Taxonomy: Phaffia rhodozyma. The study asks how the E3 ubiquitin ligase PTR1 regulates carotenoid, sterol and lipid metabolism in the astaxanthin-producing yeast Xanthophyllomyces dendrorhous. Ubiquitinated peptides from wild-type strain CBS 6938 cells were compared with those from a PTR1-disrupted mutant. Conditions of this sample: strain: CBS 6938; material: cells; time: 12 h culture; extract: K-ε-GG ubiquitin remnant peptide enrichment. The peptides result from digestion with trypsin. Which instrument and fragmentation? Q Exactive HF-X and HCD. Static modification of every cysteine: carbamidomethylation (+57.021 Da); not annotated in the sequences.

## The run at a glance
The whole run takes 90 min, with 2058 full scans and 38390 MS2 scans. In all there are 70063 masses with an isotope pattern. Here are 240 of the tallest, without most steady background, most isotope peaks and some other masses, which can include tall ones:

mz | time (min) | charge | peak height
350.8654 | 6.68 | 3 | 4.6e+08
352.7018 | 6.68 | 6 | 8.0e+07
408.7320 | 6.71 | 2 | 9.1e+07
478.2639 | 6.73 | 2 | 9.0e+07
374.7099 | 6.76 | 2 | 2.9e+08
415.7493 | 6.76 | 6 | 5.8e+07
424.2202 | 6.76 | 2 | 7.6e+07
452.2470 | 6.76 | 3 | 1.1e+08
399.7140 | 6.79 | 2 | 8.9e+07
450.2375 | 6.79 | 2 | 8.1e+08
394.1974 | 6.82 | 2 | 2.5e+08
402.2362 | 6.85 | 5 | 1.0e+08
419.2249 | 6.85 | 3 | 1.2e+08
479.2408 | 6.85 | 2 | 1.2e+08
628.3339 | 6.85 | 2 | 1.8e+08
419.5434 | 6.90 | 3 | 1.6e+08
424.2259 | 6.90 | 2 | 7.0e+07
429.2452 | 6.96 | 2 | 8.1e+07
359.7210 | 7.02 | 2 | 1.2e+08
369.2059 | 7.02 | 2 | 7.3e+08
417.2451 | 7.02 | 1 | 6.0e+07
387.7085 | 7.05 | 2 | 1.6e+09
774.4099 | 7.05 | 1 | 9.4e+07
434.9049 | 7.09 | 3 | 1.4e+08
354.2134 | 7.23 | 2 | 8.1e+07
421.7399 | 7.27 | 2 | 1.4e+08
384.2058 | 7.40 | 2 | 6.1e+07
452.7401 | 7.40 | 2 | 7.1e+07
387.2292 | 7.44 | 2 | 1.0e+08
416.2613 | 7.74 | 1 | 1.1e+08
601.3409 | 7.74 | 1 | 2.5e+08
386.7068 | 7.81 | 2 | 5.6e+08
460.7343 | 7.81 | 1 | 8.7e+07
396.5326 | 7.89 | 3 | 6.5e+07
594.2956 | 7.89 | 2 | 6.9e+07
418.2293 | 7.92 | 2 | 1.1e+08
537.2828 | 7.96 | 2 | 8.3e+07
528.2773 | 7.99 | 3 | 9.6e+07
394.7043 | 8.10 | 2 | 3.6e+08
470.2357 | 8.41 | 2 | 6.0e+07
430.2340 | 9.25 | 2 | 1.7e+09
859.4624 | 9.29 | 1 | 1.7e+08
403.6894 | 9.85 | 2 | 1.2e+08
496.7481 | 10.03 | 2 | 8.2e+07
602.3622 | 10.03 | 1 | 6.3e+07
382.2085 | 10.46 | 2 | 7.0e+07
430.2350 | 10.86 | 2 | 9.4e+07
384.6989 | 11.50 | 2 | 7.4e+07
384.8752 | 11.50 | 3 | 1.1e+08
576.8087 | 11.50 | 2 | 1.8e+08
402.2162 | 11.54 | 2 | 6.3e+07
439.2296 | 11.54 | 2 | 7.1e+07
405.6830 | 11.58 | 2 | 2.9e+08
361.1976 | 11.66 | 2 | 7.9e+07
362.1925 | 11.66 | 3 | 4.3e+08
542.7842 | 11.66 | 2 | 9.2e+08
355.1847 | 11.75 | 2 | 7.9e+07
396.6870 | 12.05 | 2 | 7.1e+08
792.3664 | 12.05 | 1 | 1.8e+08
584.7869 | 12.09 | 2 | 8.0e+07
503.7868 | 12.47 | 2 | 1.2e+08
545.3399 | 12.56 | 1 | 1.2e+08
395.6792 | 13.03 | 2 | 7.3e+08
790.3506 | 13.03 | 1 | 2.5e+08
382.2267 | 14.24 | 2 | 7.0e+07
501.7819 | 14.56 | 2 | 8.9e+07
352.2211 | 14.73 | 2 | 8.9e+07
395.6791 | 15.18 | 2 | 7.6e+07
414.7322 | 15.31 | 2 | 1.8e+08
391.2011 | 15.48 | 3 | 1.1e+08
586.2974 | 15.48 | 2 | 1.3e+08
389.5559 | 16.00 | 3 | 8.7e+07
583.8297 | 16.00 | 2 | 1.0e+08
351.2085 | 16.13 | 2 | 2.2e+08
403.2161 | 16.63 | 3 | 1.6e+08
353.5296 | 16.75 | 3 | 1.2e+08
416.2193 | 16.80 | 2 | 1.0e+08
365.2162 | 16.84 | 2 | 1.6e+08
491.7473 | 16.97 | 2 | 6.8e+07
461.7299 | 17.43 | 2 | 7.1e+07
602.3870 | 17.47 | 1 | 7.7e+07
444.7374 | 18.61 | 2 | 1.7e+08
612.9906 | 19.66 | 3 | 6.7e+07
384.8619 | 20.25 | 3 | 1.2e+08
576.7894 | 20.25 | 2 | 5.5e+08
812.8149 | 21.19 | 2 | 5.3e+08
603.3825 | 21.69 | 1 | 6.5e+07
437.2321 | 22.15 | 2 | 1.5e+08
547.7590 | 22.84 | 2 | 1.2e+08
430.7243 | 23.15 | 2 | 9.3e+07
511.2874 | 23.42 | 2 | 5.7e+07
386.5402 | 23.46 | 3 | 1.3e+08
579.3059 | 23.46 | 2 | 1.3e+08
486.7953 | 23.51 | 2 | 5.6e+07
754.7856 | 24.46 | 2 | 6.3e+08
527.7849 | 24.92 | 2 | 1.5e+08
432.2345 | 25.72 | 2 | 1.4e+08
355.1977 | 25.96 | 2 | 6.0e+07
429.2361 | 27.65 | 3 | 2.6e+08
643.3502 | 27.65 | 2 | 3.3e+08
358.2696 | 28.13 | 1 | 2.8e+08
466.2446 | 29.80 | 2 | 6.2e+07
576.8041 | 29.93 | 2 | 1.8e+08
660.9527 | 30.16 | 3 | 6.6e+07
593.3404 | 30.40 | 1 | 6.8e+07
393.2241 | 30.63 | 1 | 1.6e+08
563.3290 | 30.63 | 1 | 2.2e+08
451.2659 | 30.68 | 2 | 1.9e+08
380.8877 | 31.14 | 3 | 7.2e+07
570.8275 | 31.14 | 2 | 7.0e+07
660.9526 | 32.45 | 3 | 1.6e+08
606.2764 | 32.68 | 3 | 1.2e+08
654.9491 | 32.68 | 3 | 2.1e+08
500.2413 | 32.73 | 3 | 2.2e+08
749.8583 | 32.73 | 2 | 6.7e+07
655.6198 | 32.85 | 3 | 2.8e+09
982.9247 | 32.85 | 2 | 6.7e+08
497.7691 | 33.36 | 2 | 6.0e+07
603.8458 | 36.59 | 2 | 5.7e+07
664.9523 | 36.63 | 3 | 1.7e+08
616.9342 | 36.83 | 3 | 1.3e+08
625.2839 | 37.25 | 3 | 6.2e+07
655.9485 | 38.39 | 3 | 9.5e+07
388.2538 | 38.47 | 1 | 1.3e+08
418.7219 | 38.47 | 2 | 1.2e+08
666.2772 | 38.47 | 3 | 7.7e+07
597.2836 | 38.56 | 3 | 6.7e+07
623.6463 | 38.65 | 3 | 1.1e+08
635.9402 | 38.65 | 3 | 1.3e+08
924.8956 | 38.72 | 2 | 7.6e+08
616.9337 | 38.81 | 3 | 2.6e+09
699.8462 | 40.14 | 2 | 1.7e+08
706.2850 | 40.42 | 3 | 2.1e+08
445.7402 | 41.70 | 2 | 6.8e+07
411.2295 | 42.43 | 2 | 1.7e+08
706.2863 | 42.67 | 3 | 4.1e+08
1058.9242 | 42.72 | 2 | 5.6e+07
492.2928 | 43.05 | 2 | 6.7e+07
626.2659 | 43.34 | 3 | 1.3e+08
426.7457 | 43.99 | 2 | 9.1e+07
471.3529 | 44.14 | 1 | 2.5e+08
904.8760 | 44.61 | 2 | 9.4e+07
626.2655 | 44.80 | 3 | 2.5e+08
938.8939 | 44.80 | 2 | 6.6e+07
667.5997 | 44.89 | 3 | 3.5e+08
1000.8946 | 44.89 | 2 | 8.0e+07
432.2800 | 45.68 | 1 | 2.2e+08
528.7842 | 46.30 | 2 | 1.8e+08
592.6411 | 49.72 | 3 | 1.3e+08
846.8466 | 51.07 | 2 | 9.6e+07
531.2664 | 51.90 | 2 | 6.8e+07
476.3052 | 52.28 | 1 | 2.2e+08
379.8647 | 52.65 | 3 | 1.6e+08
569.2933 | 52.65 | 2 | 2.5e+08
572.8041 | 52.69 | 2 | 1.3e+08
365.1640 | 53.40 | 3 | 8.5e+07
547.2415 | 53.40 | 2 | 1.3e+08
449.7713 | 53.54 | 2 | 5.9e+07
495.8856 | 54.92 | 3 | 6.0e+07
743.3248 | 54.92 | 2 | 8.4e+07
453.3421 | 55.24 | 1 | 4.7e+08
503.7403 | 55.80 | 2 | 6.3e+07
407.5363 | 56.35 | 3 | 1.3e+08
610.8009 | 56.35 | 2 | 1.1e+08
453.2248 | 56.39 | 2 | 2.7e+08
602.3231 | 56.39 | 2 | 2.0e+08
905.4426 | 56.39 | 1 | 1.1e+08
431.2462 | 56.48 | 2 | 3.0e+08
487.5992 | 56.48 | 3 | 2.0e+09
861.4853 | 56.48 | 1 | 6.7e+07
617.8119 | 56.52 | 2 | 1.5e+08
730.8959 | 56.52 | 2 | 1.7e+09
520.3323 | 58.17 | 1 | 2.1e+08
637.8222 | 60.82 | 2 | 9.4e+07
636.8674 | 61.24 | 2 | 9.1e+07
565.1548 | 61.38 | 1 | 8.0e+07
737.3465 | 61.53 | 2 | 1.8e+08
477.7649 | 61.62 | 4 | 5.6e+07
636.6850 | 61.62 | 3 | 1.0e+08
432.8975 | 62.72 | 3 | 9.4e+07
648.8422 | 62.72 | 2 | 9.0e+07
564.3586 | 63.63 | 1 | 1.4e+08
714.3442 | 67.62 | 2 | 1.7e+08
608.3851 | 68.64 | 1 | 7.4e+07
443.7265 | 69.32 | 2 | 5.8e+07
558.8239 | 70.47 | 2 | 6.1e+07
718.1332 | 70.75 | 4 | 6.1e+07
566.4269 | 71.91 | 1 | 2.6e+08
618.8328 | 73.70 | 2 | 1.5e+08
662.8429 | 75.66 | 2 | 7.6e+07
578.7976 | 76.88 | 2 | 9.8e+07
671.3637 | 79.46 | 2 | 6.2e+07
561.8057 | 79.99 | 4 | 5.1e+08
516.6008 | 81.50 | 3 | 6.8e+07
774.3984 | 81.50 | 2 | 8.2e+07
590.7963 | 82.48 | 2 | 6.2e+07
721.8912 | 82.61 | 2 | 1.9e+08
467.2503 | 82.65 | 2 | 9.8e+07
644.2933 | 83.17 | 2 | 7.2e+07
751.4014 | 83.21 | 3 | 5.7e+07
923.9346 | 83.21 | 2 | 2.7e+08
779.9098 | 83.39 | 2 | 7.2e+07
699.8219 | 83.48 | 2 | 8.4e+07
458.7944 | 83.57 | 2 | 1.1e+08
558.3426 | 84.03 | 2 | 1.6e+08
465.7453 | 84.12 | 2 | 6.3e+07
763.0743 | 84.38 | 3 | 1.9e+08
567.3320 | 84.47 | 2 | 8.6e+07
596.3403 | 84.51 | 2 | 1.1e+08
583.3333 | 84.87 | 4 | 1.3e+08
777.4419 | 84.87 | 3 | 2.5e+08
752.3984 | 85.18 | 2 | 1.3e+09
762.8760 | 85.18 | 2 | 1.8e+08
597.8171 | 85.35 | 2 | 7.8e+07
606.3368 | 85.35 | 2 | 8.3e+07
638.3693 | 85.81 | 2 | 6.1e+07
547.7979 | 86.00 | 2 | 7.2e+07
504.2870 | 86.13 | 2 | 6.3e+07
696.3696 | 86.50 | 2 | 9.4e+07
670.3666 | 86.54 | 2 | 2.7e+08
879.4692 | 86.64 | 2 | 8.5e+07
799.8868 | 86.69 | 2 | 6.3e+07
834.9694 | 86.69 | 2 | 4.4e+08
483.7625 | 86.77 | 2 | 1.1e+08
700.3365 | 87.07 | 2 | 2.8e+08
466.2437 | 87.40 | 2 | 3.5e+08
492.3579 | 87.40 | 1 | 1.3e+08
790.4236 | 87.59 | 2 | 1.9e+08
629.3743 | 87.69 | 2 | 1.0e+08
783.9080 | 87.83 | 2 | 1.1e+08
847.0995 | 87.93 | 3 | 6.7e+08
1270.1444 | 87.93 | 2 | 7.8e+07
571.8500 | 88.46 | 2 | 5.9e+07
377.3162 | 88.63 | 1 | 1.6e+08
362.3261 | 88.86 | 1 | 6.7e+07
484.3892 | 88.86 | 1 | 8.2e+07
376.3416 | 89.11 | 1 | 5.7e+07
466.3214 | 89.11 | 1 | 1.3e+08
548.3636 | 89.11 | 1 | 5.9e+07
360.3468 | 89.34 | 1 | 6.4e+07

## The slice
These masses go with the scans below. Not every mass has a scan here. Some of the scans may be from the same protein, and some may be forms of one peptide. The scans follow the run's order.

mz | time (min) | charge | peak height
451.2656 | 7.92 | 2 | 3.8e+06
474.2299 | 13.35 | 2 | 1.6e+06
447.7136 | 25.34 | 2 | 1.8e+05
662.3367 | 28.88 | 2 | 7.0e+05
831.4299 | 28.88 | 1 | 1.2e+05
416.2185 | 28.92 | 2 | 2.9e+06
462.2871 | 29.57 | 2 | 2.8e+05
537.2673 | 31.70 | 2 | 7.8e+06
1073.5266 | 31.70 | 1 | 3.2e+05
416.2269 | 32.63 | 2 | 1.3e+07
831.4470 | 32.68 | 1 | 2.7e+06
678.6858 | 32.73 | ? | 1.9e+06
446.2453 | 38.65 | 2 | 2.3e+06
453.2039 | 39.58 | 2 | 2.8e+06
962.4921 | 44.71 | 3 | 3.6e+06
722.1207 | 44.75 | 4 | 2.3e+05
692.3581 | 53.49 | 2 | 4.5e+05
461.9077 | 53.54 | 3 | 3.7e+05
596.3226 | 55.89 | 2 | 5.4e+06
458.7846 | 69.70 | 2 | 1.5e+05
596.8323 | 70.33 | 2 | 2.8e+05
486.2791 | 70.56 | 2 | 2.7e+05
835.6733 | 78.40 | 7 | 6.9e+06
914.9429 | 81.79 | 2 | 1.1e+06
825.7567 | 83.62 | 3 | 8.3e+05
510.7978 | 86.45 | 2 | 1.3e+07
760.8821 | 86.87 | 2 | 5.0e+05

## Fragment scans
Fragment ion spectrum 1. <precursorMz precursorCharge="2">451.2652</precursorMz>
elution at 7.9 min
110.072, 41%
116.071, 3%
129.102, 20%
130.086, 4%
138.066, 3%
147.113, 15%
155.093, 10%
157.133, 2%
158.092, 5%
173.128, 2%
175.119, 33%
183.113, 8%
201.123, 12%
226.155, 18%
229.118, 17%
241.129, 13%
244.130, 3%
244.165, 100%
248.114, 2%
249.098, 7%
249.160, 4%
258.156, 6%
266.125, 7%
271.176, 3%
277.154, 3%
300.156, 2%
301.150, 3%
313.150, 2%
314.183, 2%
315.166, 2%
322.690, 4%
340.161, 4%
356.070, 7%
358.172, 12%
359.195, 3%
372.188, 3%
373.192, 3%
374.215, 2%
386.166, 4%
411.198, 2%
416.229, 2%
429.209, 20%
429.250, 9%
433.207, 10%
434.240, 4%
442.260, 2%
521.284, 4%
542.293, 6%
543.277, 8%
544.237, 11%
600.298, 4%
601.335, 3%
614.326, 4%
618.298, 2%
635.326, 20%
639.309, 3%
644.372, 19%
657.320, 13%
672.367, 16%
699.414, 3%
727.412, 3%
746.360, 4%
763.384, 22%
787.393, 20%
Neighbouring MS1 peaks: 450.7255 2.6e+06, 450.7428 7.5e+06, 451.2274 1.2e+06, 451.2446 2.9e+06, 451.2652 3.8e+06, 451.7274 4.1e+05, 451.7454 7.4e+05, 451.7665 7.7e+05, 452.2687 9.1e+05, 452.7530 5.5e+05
Proposed peptide: TRPTGTIR
Confidence: toss-up
Source protein: Palmitoyltransferase (A0A0F7STW4, Phaffia rhodozyma), if the peptide is right
Peaks accounted for: y1-NH3 (158.092), y1 (175.119), b2-NH3 (241.129), b2 (258.156), y2-NH3 (271.176), y6²⁺ (322.690), y4-NH3 (429.250), precursor-H2O²⁺ (442.260), b6 (614.326), y6 (644.372), a7 (699.414), b7 (727.412)

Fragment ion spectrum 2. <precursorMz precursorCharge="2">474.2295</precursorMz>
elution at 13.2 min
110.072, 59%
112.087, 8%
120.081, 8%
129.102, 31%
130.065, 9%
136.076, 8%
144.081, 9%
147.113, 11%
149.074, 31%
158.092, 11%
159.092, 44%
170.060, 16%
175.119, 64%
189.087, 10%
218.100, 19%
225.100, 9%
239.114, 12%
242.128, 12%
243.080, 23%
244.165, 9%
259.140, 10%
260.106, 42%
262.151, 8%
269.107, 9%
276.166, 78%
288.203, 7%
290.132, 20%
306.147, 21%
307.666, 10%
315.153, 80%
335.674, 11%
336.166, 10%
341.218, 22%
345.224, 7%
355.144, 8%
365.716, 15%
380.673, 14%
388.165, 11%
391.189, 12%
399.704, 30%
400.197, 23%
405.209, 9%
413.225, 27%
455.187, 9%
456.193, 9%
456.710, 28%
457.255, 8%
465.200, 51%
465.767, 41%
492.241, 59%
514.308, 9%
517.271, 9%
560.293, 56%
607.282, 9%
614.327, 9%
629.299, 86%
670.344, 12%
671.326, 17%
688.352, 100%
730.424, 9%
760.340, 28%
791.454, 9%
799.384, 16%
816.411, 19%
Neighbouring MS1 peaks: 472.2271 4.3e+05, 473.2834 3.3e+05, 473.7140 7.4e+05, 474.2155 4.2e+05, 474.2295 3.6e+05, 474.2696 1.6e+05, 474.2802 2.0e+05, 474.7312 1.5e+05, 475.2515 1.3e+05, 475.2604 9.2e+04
Proposed peptide: MQQFHTR
Confidence: near certain
Source protein: Eukaryotic translation initiation factor 3 subunit L (A0A0F7SF84, Phaffia rhodozyma)
Peaks accounted for: Imm-H (110.072), Imm-R-NH3 (112.087), Imm-F (120.081), y1-NH3 (158.092), y1 (175.119), internal HT (239.114), b2-NH3 (243.080), y2-NH3 (259.140), b2 (260.106), y2 (276.166), y5-H2O²⁺ (335.674), y5-NH3²⁺ (336.166), b3 (388.165), y6-H2O²⁺ (399.704), y6-NH3²⁺ (400.197), y3 (413.225), y4 (560.293), y5-H2O (670.344), y5-NH3 (671.326), y5 (688.352), y6-NH3 (799.384), y6 (816.411)

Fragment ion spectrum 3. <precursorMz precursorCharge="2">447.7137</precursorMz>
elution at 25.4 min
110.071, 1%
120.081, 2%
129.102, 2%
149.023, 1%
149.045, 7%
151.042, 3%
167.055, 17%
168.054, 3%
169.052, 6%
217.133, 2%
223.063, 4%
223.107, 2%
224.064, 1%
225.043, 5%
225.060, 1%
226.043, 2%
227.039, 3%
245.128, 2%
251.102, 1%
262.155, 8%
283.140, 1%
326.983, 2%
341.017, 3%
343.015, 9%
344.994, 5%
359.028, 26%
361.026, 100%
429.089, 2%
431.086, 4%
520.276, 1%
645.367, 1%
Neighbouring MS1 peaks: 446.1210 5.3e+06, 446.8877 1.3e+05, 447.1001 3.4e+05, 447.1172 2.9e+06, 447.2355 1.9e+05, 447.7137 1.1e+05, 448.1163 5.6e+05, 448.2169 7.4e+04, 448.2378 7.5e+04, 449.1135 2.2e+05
Proposed peptide: TDASPFEK
Confidence: toss-up
Source protein: Pseudouridylate synthase (A0A0F7SVB8, Phaffia rhodozyma), if the peptide is right
Peaks accounted for: Imm-F (120.081), y1-H2O (129.102), y4 (520.276)

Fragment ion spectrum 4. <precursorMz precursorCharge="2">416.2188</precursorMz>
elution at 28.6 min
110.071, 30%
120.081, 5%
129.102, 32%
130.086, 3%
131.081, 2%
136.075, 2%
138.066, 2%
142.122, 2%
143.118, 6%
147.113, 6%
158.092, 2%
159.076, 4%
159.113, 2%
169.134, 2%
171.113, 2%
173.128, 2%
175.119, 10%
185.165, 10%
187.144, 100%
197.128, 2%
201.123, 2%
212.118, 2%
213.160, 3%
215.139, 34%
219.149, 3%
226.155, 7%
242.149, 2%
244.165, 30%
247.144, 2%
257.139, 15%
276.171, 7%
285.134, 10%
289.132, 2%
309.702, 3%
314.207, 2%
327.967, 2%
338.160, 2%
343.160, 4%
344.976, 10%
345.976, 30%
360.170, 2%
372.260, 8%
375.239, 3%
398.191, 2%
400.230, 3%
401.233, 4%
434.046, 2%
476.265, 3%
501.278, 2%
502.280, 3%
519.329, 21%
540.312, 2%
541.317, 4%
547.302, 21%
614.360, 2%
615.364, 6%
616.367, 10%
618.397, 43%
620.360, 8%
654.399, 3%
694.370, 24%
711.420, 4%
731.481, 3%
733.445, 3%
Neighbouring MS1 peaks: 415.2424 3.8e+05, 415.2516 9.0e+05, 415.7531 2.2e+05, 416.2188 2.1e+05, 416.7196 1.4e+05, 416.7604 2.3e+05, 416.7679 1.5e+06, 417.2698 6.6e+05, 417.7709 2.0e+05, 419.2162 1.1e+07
Proposed peptide: HFAVAMR
Confidence: near certain
Source protein: Ribosomal protein S21 (A0A0F7SNP2, Phaffia rhodozyma)
Peaks accounted for: Imm-H (110.071), Imm-F (120.081), y1-NH3 (158.092), y1 (175.119), internal AVA (242.149), a2 (257.139), b2 (285.134), y2-NH3 (289.132), b3-H2O (338.160), y3-NH3 (360.170), y4 (476.265), y5 (547.302), y6 (694.370)
Probable co-eluting peptide: TLVFKPK (2+, m/z 416.77): y1 (147.113), b2 (215.139), y2 (244.165), b3 (314.207), y3 (372.260), y4 (519.329), y5 (618.397), y6 (731.481)

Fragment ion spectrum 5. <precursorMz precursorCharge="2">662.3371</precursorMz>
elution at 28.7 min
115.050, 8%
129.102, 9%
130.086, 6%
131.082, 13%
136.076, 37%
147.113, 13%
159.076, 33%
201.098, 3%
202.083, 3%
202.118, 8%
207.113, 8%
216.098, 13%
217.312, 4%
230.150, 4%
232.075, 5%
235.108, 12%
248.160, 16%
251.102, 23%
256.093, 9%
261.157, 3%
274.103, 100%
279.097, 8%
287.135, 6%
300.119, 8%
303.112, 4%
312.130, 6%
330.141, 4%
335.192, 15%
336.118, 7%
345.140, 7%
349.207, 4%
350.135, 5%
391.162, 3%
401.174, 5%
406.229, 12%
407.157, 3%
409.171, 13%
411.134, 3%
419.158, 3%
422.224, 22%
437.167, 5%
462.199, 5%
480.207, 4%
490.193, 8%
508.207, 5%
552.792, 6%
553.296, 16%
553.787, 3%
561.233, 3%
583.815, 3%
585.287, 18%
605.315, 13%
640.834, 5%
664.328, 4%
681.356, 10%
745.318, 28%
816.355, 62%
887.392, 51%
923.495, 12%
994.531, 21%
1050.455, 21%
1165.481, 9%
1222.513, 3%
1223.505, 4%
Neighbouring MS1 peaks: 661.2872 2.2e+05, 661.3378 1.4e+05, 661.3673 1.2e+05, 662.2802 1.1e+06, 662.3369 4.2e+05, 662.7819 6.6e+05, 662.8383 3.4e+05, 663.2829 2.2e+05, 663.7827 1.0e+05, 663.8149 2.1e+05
Proposed peptide: unidentified
Seems to contain ions of: TGDYAACYSSTK (2+, m/z 662.28): y1 (147.113), b2 (159.076), y2 (248.160), b3 (274.103), y3 (335.192), y4 (422.224), b4 (437.167), b5 (508.207), y5 (585.287), y6 (745.318), y7 (816.355), y8 (887.392), y9 (1050.455), y10 (1165.481)

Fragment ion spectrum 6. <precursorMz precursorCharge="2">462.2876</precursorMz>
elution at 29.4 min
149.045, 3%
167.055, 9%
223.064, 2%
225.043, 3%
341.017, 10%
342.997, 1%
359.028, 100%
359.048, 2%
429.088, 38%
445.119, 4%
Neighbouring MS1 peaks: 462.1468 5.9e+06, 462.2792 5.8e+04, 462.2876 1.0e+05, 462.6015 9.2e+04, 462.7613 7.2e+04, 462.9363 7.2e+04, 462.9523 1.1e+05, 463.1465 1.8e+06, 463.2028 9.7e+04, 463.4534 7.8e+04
Proposed peptide: ALIHTIAGK
Confidence: toss-up
Source protein: 4-amino-5-hydroxymethyl-2-methylpyrimidine phosphate synthase (A0A0F7SME3, Phaffia rhodozyma), if the peptide is right
Peaks accounted for: -

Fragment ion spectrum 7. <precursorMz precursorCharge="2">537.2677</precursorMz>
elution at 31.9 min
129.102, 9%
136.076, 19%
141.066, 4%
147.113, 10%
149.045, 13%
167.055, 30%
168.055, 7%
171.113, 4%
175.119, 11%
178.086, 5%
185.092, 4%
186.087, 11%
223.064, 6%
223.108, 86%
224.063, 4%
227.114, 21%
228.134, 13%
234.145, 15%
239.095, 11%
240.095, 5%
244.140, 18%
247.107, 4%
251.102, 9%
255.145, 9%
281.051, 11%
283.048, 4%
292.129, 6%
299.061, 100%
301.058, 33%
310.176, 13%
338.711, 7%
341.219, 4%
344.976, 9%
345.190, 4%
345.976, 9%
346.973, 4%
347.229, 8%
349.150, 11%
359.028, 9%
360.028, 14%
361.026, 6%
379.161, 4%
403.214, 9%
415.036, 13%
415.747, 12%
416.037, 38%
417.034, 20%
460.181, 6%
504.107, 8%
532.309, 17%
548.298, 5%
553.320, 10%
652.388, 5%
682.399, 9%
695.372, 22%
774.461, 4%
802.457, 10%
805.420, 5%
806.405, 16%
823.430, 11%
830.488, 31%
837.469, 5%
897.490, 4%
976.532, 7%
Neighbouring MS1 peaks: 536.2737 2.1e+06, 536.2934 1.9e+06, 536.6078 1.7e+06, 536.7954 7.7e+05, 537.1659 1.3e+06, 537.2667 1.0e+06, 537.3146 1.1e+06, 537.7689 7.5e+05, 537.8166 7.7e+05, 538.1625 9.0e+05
Proposed peptide: SYQYGQISK
Confidence: near certain
Source protein: Eukaryotic translation initiation factor 3 subunit L (A0A0F7SF84, Phaffia rhodozyma)
Peaks accounted for: y1-H2O (129.102), Imm-Y (136.076), y1 (147.113), a2 (223.108), y2 (234.145), b2 (251.102), y3 (347.229), internal QYG (349.150), b3 (379.161), y7-H2O²⁺ (403.214), y5 (532.309), y6 (695.372), y7-H2O (805.420), y7-NH3 (806.405), y7 (823.430)

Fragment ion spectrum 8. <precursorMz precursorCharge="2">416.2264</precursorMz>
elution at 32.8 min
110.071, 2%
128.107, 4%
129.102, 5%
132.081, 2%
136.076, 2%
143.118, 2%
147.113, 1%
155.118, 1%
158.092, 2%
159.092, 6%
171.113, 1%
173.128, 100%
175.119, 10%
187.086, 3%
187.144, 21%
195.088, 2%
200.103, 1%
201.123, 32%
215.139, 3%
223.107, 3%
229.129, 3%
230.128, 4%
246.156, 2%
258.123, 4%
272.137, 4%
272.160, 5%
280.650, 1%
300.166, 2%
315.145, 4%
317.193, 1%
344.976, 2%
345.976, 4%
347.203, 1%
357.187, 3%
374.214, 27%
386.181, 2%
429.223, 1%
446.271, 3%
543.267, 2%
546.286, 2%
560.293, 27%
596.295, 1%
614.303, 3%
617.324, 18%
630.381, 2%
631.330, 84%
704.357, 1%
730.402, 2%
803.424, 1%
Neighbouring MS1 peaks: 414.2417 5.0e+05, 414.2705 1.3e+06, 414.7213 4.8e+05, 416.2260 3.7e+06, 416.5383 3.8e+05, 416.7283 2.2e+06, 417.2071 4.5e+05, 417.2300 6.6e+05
Proposed peptide: TVAWGAAR
Confidence: near certain
Source protein: Eukaryotic translation initiation factor 3 subunit L (A0A0F7SF84, Phaffia rhodozyma)
Peaks accounted for: internal VA-CO (143.118), y1-NH3 (158.092), Imm-W (159.092), internal VA (171.113), a2 (173.128), y1 (175.119), internal GAA (200.103), b2 (201.123), y2-NH3 (229.129), internal AW-CO (230.128), y2 (246.156), internal AW (258.123), y5-NH3²⁺ (272.137), b3 (272.160), y5²⁺ (280.650), y3-NH3 (300.166), internal AWG (315.145), y3 (317.193), y4-NH3 (357.187), y4 (374.214), internal AWGA (386.181), y5-NH3 (543.267), y5 (560.293), y6-NH3 (614.303), y6 (631.330), y7 (730.402)

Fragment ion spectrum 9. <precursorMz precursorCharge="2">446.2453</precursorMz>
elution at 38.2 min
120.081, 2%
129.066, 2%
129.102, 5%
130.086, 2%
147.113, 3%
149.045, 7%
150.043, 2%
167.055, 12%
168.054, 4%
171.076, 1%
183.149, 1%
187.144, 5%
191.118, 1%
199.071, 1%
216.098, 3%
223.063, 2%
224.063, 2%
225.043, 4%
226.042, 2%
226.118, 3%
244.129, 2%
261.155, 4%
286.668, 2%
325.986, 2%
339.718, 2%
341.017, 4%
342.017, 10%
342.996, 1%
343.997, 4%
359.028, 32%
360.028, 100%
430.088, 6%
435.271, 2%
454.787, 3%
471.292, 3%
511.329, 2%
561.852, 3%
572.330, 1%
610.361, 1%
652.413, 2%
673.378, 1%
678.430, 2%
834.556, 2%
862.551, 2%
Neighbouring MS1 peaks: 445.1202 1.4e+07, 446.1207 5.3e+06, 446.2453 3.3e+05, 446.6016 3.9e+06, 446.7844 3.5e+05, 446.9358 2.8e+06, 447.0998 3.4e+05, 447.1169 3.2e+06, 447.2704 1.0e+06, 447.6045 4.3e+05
Proposed peptide: FATHFIR
Confidence: very likely
Source protein: Eukaryotic translation initiation factor 3 subunit L (A0A0F7SF84, Phaffia rhodozyma)
Peaks accounted for: Imm-F (120.081), a2 (191.118), y4²⁺ (286.668), y3 (435.271), y4 (572.330), y5 (673.378)

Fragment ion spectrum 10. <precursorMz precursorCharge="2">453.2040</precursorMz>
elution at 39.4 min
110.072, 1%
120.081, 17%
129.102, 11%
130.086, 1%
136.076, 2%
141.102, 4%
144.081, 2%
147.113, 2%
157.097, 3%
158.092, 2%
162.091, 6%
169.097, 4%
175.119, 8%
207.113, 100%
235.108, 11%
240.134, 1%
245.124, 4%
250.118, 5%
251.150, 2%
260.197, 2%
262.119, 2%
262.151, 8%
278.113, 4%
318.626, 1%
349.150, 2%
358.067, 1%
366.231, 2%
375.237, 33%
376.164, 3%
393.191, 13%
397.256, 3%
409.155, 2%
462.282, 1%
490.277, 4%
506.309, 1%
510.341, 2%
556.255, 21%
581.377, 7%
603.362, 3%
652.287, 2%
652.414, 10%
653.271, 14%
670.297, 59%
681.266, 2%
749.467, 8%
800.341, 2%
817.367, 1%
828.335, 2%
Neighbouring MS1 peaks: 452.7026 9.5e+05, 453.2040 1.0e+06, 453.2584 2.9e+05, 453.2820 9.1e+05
Proposed peptide: SFNYMSR with an M+1 precursor
Confidence: near certain
Source protein: 4-amino-5-hydroxymethyl-2-methylpyrimidine phosphate synthase (A0A0F7SME3, Phaffia rhodozyma)
Peaks accounted for: Imm-F (120.081), Imm-Y (136.076), y1-NH3 (158.092), y1 (175.119), a2 (207.113), b2 (235.108), y2-NH3 (245.124), internal NY-CO (250.118), internal FN (262.119), y2 (262.151), internal NY (278.113), b3 (349.150), y3-NH3 (376.164), y3 (393.191), internal NYM (409.155), y4 (556.255), y5-H2O (652.287), y5-NH3 (653.271), y5 (670.297), y6-NH3 (800.341), y6 (817.367)

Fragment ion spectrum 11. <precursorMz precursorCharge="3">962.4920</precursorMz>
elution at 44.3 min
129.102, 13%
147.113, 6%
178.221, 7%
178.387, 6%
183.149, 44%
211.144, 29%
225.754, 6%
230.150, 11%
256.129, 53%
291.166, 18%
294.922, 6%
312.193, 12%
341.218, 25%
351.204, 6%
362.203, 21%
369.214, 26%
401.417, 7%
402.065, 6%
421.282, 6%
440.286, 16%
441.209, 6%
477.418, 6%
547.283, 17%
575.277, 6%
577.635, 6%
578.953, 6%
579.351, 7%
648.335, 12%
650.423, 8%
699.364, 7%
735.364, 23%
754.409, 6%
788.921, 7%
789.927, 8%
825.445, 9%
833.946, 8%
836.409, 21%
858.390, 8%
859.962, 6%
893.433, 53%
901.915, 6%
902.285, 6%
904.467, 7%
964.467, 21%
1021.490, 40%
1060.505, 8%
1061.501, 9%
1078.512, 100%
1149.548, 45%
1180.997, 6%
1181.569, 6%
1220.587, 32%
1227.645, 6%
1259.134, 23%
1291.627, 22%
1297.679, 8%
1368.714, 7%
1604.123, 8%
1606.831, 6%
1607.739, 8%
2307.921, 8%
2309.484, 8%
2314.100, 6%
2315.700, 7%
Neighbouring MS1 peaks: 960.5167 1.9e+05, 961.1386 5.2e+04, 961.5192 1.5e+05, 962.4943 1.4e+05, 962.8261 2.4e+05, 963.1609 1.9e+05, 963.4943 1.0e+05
Proposed peptide: SAPLPITKPGSAQSSTAAAAGGAGTSTGQAGSK
Confidence: near certain
Source protein: Eukaryotic translation initiation factor 3 subunit L (A0A0F7SF84, Phaffia rhodozyma)
Peaks accounted for: y1-H2O (129.102), y1 (147.113), internal PL-CO (183.149), internal PL (211.144), internal TK (230.150), b3 (256.129), y3 (291.166), internal PIT (312.193), a4 (341.218), b4-H2O (351.204), y4 (362.203), b4 (369.214), internal PLPI (421.282), internal PITK (440.286), internal PGSAQ (441.209), y6 (547.283), y14²⁺ (575.277), b6 (579.351), y7 (648.335), internal PLPITK (650.423), y8 (735.364), b17-H2O²⁺ (788.921), y9 (836.409), b19-H2O²⁺ (859.962), y10 (893.433), y11 (964.467), y12 (1021.490), y13-H2O (1060.505), y13-H2O+i (1061.501), y13 (1078.512), y14 (1149.548), y15 (1220.587), y29²⁺ (1259.134), y16 (1291.627)

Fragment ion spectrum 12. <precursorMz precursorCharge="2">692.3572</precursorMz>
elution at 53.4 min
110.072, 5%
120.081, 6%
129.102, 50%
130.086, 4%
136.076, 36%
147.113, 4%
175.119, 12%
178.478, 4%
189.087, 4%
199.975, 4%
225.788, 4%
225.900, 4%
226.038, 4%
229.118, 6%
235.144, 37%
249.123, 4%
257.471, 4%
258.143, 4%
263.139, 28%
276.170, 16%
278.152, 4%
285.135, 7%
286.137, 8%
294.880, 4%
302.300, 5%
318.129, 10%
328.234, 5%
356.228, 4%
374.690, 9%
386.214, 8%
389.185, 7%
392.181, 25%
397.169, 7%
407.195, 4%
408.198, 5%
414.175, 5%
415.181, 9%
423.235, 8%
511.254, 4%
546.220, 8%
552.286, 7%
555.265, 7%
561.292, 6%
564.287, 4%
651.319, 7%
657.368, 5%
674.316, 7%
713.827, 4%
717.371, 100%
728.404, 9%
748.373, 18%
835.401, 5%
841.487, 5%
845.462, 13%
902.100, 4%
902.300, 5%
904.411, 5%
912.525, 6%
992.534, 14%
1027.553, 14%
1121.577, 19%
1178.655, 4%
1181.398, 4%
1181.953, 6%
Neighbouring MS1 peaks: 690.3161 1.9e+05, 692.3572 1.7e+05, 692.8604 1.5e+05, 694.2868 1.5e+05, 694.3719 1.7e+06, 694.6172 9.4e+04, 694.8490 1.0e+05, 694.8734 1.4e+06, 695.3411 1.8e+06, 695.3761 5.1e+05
Proposed peptide: YVEFKPVMNTR
Confidence: near certain
Source protein: 4-amino-5-hydroxymethyl-2-methylpyrimidine phosphate synthase (A0A0F7SME3, Phaffia rhodozyma)
Peaks accounted for: Imm-F (120.081), Imm-Y (136.076), y1 (175.119), internal VE (229.118), a2 (235.144), b2 (263.139), y2 (276.170), b3 (392.181), y7²⁺ (423.235), y9-H2O²⁺ (552.286), y9²⁺ (561.292), y6 (717.371), y7 (845.462), y8 (992.534), y9 (1121.577)

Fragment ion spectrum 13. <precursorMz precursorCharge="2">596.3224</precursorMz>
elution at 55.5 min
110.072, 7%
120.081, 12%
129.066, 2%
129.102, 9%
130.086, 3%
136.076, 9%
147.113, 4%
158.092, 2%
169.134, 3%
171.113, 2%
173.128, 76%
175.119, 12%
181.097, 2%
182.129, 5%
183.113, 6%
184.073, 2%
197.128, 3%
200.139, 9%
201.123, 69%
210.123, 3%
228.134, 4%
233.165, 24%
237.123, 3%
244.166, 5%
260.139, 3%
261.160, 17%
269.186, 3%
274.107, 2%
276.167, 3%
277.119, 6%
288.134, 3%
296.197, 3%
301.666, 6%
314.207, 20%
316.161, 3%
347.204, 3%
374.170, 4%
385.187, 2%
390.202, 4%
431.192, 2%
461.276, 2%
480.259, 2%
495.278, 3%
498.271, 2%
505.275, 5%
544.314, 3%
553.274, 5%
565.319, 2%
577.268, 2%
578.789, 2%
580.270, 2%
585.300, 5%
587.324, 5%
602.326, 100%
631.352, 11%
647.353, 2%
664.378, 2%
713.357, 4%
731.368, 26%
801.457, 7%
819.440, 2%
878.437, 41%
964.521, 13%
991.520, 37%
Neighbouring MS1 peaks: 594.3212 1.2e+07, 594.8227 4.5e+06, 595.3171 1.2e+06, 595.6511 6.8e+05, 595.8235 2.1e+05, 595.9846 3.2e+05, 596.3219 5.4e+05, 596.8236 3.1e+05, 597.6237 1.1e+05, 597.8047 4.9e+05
Proposed peptide: TVLFEPGTATR
Confidence: near certain
Source protein: Ribosomal protein S21 (A0A0F7SNP2, Phaffia rhodozyma)
Peaks accounted for: Imm-F (120.081), y1-NH3 (158.092), a2 (173.128), y1 (175.119), b2-H2O (183.113), b2 (201.123), internal LF-CO (233.165), internal LF (261.160), y2 (276.167), internal FE (277.119), b3-H2O (296.197), y6²⁺ (301.666), b3 (314.207), y3 (347.204), internal FEP (374.170), internal LFE (390.202), internal FEPG (431.192), b4 (461.276), y5 (505.275), y6-NH3 (585.300), y6 (602.326), y7-H2O (713.357), y7 (731.368), y8 (878.437), y9 (991.520)

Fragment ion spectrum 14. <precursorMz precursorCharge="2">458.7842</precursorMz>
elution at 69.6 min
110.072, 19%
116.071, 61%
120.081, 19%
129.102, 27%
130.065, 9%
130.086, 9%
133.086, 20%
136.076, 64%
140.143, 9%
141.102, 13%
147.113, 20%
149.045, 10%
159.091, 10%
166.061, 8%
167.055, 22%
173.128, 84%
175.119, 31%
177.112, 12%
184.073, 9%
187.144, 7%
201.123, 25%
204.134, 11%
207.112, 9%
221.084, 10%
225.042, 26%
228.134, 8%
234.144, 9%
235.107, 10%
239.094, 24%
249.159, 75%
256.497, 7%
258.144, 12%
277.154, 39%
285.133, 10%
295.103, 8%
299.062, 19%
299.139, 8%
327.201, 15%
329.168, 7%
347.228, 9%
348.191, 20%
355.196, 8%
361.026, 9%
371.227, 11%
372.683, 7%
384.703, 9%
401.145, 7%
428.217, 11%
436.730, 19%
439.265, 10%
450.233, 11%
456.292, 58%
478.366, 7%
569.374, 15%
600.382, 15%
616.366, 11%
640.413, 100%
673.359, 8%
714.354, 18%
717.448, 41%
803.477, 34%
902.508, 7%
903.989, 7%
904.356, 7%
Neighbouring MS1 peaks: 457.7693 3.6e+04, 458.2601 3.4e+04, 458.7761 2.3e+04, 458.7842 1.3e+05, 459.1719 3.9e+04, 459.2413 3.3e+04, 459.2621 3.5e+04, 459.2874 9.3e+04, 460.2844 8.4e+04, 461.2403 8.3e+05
Proposed peptide: IYALPLAR
Confidence: near certain
Source protein: Uncharacterized conserved protein (A0A0F7SP42, Phaffia rhodozyma)
Peaks accounted for: Imm-Y (136.076), y1 (175.119), a2 (249.159), b2 (277.154), b3 (348.191), y4-NH3 (439.265), y4 (456.292), y5 (569.374), y6 (640.413), y7 (803.477)

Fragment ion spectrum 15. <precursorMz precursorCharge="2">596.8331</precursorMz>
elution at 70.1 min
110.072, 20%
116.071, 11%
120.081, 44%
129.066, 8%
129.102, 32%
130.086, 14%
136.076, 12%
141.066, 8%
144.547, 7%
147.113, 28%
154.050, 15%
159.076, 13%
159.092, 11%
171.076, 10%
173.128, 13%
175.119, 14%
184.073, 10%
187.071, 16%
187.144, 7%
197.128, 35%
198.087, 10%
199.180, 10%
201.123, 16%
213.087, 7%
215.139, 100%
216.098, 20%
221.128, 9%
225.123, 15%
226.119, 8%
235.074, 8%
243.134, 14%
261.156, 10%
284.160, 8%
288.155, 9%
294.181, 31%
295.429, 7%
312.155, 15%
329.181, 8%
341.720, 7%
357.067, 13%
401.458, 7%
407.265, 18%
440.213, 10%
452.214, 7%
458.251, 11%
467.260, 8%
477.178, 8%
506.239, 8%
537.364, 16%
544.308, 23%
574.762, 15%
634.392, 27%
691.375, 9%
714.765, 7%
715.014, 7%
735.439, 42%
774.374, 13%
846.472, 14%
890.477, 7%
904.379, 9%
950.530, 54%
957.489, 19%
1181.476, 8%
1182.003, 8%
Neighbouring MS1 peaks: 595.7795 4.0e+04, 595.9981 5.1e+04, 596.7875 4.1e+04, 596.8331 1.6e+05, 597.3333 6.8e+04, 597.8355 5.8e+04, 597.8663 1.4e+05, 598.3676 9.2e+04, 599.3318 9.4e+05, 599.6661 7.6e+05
Proposed peptide: EISQTGGLLFK
Confidence: near certain
Source protein: 4-amino-5-hydroxymethyl-2-methylpyrimidine phosphate synthase (A0A0F7SME3, Phaffia rhodozyma)
Peaks accounted for: Imm-F (120.081), y1-H2O (129.102), y1-NH3 (130.086), internal TG-H2O (141.066), y1 (147.113), internal TG (159.076), internal IS-CO (173.128), internal SQ-H2O (198.087), internal IS (201.123), a2 (215.139), internal SQ (216.098), b2-H2O (225.123), b2 (243.134), y2 (294.181), b3-H2O (312.155), internal ISQ (329.181), y3 (407.265), b4-H2O (440.213), y9-NH3²⁺ (467.260), y6 (634.392), y7 (735.439), y8-NH3 (846.472), y9 (950.530)

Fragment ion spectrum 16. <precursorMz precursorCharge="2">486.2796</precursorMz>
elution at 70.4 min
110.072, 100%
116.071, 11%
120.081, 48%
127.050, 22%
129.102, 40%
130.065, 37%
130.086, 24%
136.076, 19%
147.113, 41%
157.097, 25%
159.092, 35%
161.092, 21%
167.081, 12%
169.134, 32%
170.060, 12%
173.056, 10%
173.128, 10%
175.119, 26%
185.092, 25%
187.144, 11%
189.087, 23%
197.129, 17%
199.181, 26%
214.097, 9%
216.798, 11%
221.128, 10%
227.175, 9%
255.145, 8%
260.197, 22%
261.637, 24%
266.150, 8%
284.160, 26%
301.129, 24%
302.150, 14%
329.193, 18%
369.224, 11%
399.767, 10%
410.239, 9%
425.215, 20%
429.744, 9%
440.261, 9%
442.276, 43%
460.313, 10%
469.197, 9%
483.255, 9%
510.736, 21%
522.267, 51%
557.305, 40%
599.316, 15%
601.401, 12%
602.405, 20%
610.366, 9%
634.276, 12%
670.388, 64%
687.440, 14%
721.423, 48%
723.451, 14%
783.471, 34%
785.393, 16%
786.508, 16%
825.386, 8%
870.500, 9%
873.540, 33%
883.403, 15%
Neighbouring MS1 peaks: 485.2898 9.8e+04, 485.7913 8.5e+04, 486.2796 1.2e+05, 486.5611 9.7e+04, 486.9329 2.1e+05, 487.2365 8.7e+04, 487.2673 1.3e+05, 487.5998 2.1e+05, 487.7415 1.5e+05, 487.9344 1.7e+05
Proposed peptide: TSILDLGPR
Confidence: near certain
Source protein: Exocyst complex component EXO84 (A0A0F7SLP6, Phaffia rhodozyma)
Peaks accounted for: a2 (161.092), y1 (175.119), b2 (189.087), y2-NH3 (255.145), b3-H2O (284.160), y3 (329.193), y4 (442.276), y5 (557.305), y6 (670.388), y7 (783.471), y8 (870.500)

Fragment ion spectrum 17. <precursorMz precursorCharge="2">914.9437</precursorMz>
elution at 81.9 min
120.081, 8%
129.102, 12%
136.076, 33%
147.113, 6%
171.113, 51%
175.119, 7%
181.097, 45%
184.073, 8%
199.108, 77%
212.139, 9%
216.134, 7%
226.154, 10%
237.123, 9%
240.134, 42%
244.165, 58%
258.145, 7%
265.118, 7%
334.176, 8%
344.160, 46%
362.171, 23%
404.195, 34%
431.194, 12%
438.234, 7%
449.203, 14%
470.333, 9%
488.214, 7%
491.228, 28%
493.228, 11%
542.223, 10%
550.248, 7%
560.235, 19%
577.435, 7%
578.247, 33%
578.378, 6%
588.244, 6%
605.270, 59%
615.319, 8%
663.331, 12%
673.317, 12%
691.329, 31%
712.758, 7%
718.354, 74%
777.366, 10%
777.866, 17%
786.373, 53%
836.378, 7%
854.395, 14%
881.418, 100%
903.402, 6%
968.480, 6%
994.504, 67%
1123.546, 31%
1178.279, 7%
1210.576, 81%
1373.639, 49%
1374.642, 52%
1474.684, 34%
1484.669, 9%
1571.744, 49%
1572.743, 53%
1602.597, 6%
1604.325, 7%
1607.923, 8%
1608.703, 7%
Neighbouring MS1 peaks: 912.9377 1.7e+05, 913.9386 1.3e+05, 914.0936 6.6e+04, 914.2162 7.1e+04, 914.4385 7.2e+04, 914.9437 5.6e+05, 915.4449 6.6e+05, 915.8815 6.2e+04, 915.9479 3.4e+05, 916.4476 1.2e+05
Proposed peptide: GSIPTYSELYLNSCPK
Confidence: near certain
Source protein: Eukaryotic translation initiation factor 3 subunit L (A0A0F7SF84, Phaffia rhodozyma)
Peaks accounted for: y1-H2O (129.102), Imm-Y (136.076), y1 (147.113), internal PT-CO (171.113), internal PT-H2O (181.097), internal PT (199.108), y2-H2O (226.154), internal TY-CO (237.123), b3-H2O (240.134), y2 (244.165), b3 (258.145), internal TY (265.118), internal PTY-H2O (344.160), internal PTY (362.171), y3 (404.195), b5-H2O (438.234), internal PTYS (449.203), y4 (491.228), internal YSEL (493.228), internal PTYSE (578.247), y5-NH3 (588.244), y5 (605.270), internal PTYSEL (691.329), y6 (718.354), y13-H2O²⁺ (777.366), y13-NH3²⁺ (777.866), y13²⁺ (786.373), y7 (881.418), y8 (994.504), y9 (1123.546), y10 (1210.576), y11 (1373.639), y11+i (1374.642), y12 (1474.684), y13 (1571.744), y13+i (1572.743)

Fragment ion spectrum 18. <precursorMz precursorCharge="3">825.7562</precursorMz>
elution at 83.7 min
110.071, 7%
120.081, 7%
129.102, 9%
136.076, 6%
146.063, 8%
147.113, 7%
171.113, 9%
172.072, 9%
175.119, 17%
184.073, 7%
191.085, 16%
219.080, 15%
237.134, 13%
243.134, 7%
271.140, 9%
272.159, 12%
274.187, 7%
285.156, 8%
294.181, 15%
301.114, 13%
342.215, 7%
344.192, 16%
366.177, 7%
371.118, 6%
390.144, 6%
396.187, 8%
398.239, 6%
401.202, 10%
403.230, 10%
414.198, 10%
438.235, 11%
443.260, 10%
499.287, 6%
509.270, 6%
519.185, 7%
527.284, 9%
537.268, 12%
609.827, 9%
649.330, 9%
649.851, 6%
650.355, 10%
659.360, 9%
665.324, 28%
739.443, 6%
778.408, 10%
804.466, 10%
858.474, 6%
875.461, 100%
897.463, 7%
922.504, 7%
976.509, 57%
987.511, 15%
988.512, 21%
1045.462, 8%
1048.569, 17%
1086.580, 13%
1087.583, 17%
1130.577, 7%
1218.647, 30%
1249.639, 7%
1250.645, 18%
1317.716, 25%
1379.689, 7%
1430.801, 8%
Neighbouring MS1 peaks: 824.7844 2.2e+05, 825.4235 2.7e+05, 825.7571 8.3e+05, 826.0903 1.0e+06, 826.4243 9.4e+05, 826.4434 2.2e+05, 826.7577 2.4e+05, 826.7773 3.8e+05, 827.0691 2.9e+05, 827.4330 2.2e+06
Proposed peptide: MSNGELEGGGLIVK[+114.0429]TPLGANEFK
Confidence: near certain
Source protein: Pseudouridylate synthase (A0A0F7SVB8, Phaffia rhodozyma)
Peaks accounted for: Imm-F (120.081), y1-H2O (129.102), y1 (147.113), internal GL (171.113), internal NG (172.072), a2 (191.085), b2 (219.080), internal EL (243.134), internal GGGL (285.156), y2 (294.181), internal NGE (301.114), internal VK[+114.0429] (342.215), internal K[+114.0429]T (344.192), b4 (390.144), internal NGEL (414.198), y8²⁺ (438.235), internal VK[+114.0429]T (443.260), b5 (519.185), y4 (537.268), y10²⁺ (609.827), y11-H2O²⁺ (650.355), y11²⁺ (659.360), y6 (665.324), y7 (778.408), y8 (875.461), b17-NH3²⁺ (897.463), y17²⁺ (922.504), y9 (976.509), b11 (1045.462), y10 (1218.647), y11 (1317.716), y12 (1430.801)

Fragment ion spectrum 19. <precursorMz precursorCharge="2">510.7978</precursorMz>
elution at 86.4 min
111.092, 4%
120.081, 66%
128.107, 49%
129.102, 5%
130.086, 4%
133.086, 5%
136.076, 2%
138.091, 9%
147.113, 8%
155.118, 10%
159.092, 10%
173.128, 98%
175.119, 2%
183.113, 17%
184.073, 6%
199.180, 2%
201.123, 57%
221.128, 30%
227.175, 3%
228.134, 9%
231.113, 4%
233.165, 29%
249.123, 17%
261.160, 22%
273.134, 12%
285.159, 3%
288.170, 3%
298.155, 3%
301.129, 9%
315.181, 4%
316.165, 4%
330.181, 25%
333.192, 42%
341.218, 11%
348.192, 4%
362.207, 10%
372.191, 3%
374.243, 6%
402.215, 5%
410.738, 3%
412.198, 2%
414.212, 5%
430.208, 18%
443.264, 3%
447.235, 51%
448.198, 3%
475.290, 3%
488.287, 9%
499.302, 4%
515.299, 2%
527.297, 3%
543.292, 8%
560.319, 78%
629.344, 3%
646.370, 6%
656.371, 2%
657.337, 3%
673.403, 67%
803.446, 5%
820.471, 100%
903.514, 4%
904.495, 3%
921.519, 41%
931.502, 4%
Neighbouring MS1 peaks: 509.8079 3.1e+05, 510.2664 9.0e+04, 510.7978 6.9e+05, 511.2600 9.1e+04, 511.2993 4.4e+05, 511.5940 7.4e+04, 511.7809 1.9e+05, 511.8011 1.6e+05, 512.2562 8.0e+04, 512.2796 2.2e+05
Proposed peptide: VTFLLNWK
Confidence: near certain
Source protein: 4-amino-5-hydroxymethyl-2-methylpyrimidine phosphate synthase (A0A0F7SME3, Phaffia rhodozyma)
Peaks accounted for: Imm-F (120.081), y1-H2O (129.102), y1-NH3 (130.086), y1 (147.113), Imm-W (159.092), a2 (173.128), b2-H2O (183.113), internal LL-CO (199.180), b2 (201.123), internal TF-CO (221.128), internal LL (227.175), internal LN (228.134), internal TF-H2O (231.113), internal FL-CO (233.165), internal TF (249.123), internal FL (261.160), internal NW-CO (273.134), internal NW (301.129), y2-H2O (315.181), y2-NH3 (316.165), b3-H2O (330.181), y2 (333.192), internal LLN (341.218), b3 (348.192), internal TFL (362.207), internal FLL (374.243), y6²⁺ (410.738), internal LNW (414.212), y3-NH3 (430.208), b4-H2O (443.264), y3 (447.235), internal TFLL (475.290), internal FLLN (488.287), internal LLNW (527.297), y4-NH3 (543.292), y4 (560.319), y5-NH3 (656.371), y5 (673.403), y6-NH3 (803.446), y6 (820.471), y7-H2O (903.514), y7-NH3 (904.495), y7 (921.519)

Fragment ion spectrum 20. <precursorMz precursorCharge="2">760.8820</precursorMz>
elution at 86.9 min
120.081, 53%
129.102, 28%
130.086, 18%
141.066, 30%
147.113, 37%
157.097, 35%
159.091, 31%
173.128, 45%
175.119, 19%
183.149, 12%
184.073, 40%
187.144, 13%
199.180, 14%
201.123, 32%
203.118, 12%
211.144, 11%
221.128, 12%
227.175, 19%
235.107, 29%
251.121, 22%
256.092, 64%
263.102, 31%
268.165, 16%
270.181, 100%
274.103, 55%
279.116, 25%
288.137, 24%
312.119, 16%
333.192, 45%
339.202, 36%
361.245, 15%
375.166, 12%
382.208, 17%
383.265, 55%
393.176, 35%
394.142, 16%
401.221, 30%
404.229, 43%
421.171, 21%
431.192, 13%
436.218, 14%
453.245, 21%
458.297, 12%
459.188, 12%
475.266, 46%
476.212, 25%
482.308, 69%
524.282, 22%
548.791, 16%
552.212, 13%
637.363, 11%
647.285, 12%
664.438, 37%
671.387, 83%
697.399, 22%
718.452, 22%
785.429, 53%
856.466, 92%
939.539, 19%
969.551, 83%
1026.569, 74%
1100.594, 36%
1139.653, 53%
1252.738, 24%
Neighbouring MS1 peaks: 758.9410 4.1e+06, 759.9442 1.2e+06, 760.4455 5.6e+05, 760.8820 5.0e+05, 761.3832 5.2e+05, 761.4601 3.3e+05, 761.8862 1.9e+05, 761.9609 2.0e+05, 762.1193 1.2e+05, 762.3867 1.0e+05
Proposed peptide: GTDFMLANPVAAWK
Confidence: near certain
Source protein: 4-amino-5-hydroxymethyl-2-methylpyrimidine phosphate synthase (A0A0F7SME3, Phaffia rhodozyma)
Peaks accounted for: Imm-F (120.081), y1-H2O (129.102), y1-NH3 (130.086), b2-H2O (141.066), y1 (147.113), Imm-W (159.091), b3-H2O (256.092), internal PVA (268.165), b3 (274.103), y2 (333.192), internal PVAA (339.202), internal ANPV (382.208), a4 (393.176), internal DFM (394.142), y3 (404.229), b4 (421.171), y4 (475.266), b5 (552.212), b6-H2O (647.285), y6 (671.387), y7 (785.429), y8 (856.466), y9 (969.551), y10 (1100.594)

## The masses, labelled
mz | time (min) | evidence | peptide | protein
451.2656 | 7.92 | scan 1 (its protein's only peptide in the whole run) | TRPTGTIR (only a guess) | Palmitoyltransferase (A0A0F7STW4), if the peptide is right (rests on one peptide)
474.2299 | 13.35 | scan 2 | MQQFHTR | Eukaryotic translation initiation factor 3 subunit L (A0A0F7SF84)
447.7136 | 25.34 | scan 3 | TDASPFEK (uncertain) | Pseudouridylate synthase (A0A0F7SVB8), if the peptide is right
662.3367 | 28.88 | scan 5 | unlabelled | -
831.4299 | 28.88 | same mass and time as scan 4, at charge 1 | HFAVAMR | Ribosomal protein S21 (A0A0F7SNP2)
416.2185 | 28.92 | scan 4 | HFAVAMR | Ribosomal protein S21 (A0A0F7SNP2)
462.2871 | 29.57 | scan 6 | ALIHTIAGK (uncertain) | 4-amino-5-hydroxymethyl-2-methylpyrimidine phosphate synthase (A0A0F7SME3), if the peptide is right
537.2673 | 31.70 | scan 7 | SYQYGQISK | Eukaryotic translation initiation factor 3 subunit L (A0A0F7SF84)
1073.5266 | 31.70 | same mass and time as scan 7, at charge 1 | SYQYGQISK | Eukaryotic translation initiation factor 3 subunit L (A0A0F7SF84)
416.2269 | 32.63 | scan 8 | TVAWGAAR | Eukaryotic translation initiation factor 3 subunit L (A0A0F7SF84)
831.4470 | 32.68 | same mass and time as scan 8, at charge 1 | TVAWGAAR | Eukaryotic translation initiation factor 3 subunit L (A0A0F7SF84)
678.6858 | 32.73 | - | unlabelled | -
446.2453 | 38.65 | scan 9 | FATHFIR | Eukaryotic translation initiation factor 3 subunit L (A0A0F7SF84)
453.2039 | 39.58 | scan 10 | SFNYMSR with an M+1 precursor | 4-amino-5-hydroxymethyl-2-methylpyrimidine phosphate synthase (A0A0F7SME3)
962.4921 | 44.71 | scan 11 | SAPLPITKPGSAQSSTAAAAGGAGTSTGQAGSK | Eukaryotic translation initiation factor 3 subunit L (A0A0F7SF84)
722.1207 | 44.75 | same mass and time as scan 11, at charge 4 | SAPLPITKPGSAQSSTAAAAGGAGTSTGQAGSK | Eukaryotic translation initiation factor 3 subunit L (A0A0F7SF84)
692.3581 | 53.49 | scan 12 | YVEFKPVMNTR | 4-amino-5-hydroxymethyl-2-methylpyrimidine phosphate synthase (A0A0F7SME3)
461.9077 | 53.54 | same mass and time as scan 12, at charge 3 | YVEFKPVMNTR | 4-amino-5-hydroxymethyl-2-methylpyrimidine phosphate synthase (A0A0F7SME3)
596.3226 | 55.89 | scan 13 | TVLFEPGTATR | Ribosomal protein S21 (A0A0F7SNP2)
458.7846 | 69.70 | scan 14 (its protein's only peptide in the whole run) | IYALPLAR | Uncharacterized conserved protein (A0A0F7SP42) (rests on one peptide)
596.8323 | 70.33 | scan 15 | EISQTGGLLFK | 4-amino-5-hydroxymethyl-2-methylpyrimidine phosphate synthase (A0A0F7SME3)
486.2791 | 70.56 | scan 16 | TSILDLGPR | Exocyst complex component EXO84 (A0A0F7SLP6)
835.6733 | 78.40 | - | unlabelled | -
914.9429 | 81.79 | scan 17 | GSIPTYSELYLNSCPK | Eukaryotic translation initiation factor 3 subunit L (A0A0F7SF84)
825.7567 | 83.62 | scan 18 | MSNGELEGGGLIVK[+114.0429]TPLGANEFK | Pseudouridylate synthase (A0A0F7SVB8)
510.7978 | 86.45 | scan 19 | VTFLLNWK | 4-amino-5-hydroxymethyl-2-methylpyrimidine phosphate synthase (A0A0F7SME3)
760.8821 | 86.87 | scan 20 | GTDFMLANPVAAWK | 4-amino-5-hydroxymethyl-2-methylpyrimidine phosphate synthase (A0A0F7SME3)

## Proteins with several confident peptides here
- Scans 2, 7, 8, 9, 11 and 17: 6 peptides of Eukaryotic translation initiation factor 3 subunit L (A0A0F7SF84, Phaffia rhodozyma). These scans cover residues 312-327, 371-386, 513-519, 533-565 and 580-587 of its 588 residues.
- Scans 4 and 13: 2 peptides of Ribosomal protein S21 (A0A0F7SNP2, Phaffia rhodozyma). These scans cover residues 194-204 and 246-252 of its 270 residues.
- Scans 10, 12, 15, 19 and 20: 5 peptides of 4-amino-5-hydroxymethyl-2-methylpyrimidine phosphate synthase (A0A0F7SME3, Phaffia rhodozyma). These scans cover residues 6-13, 235-248, 250-260, 269-275 and 334-344 of its 352 residues. Scan 6 may belong here too.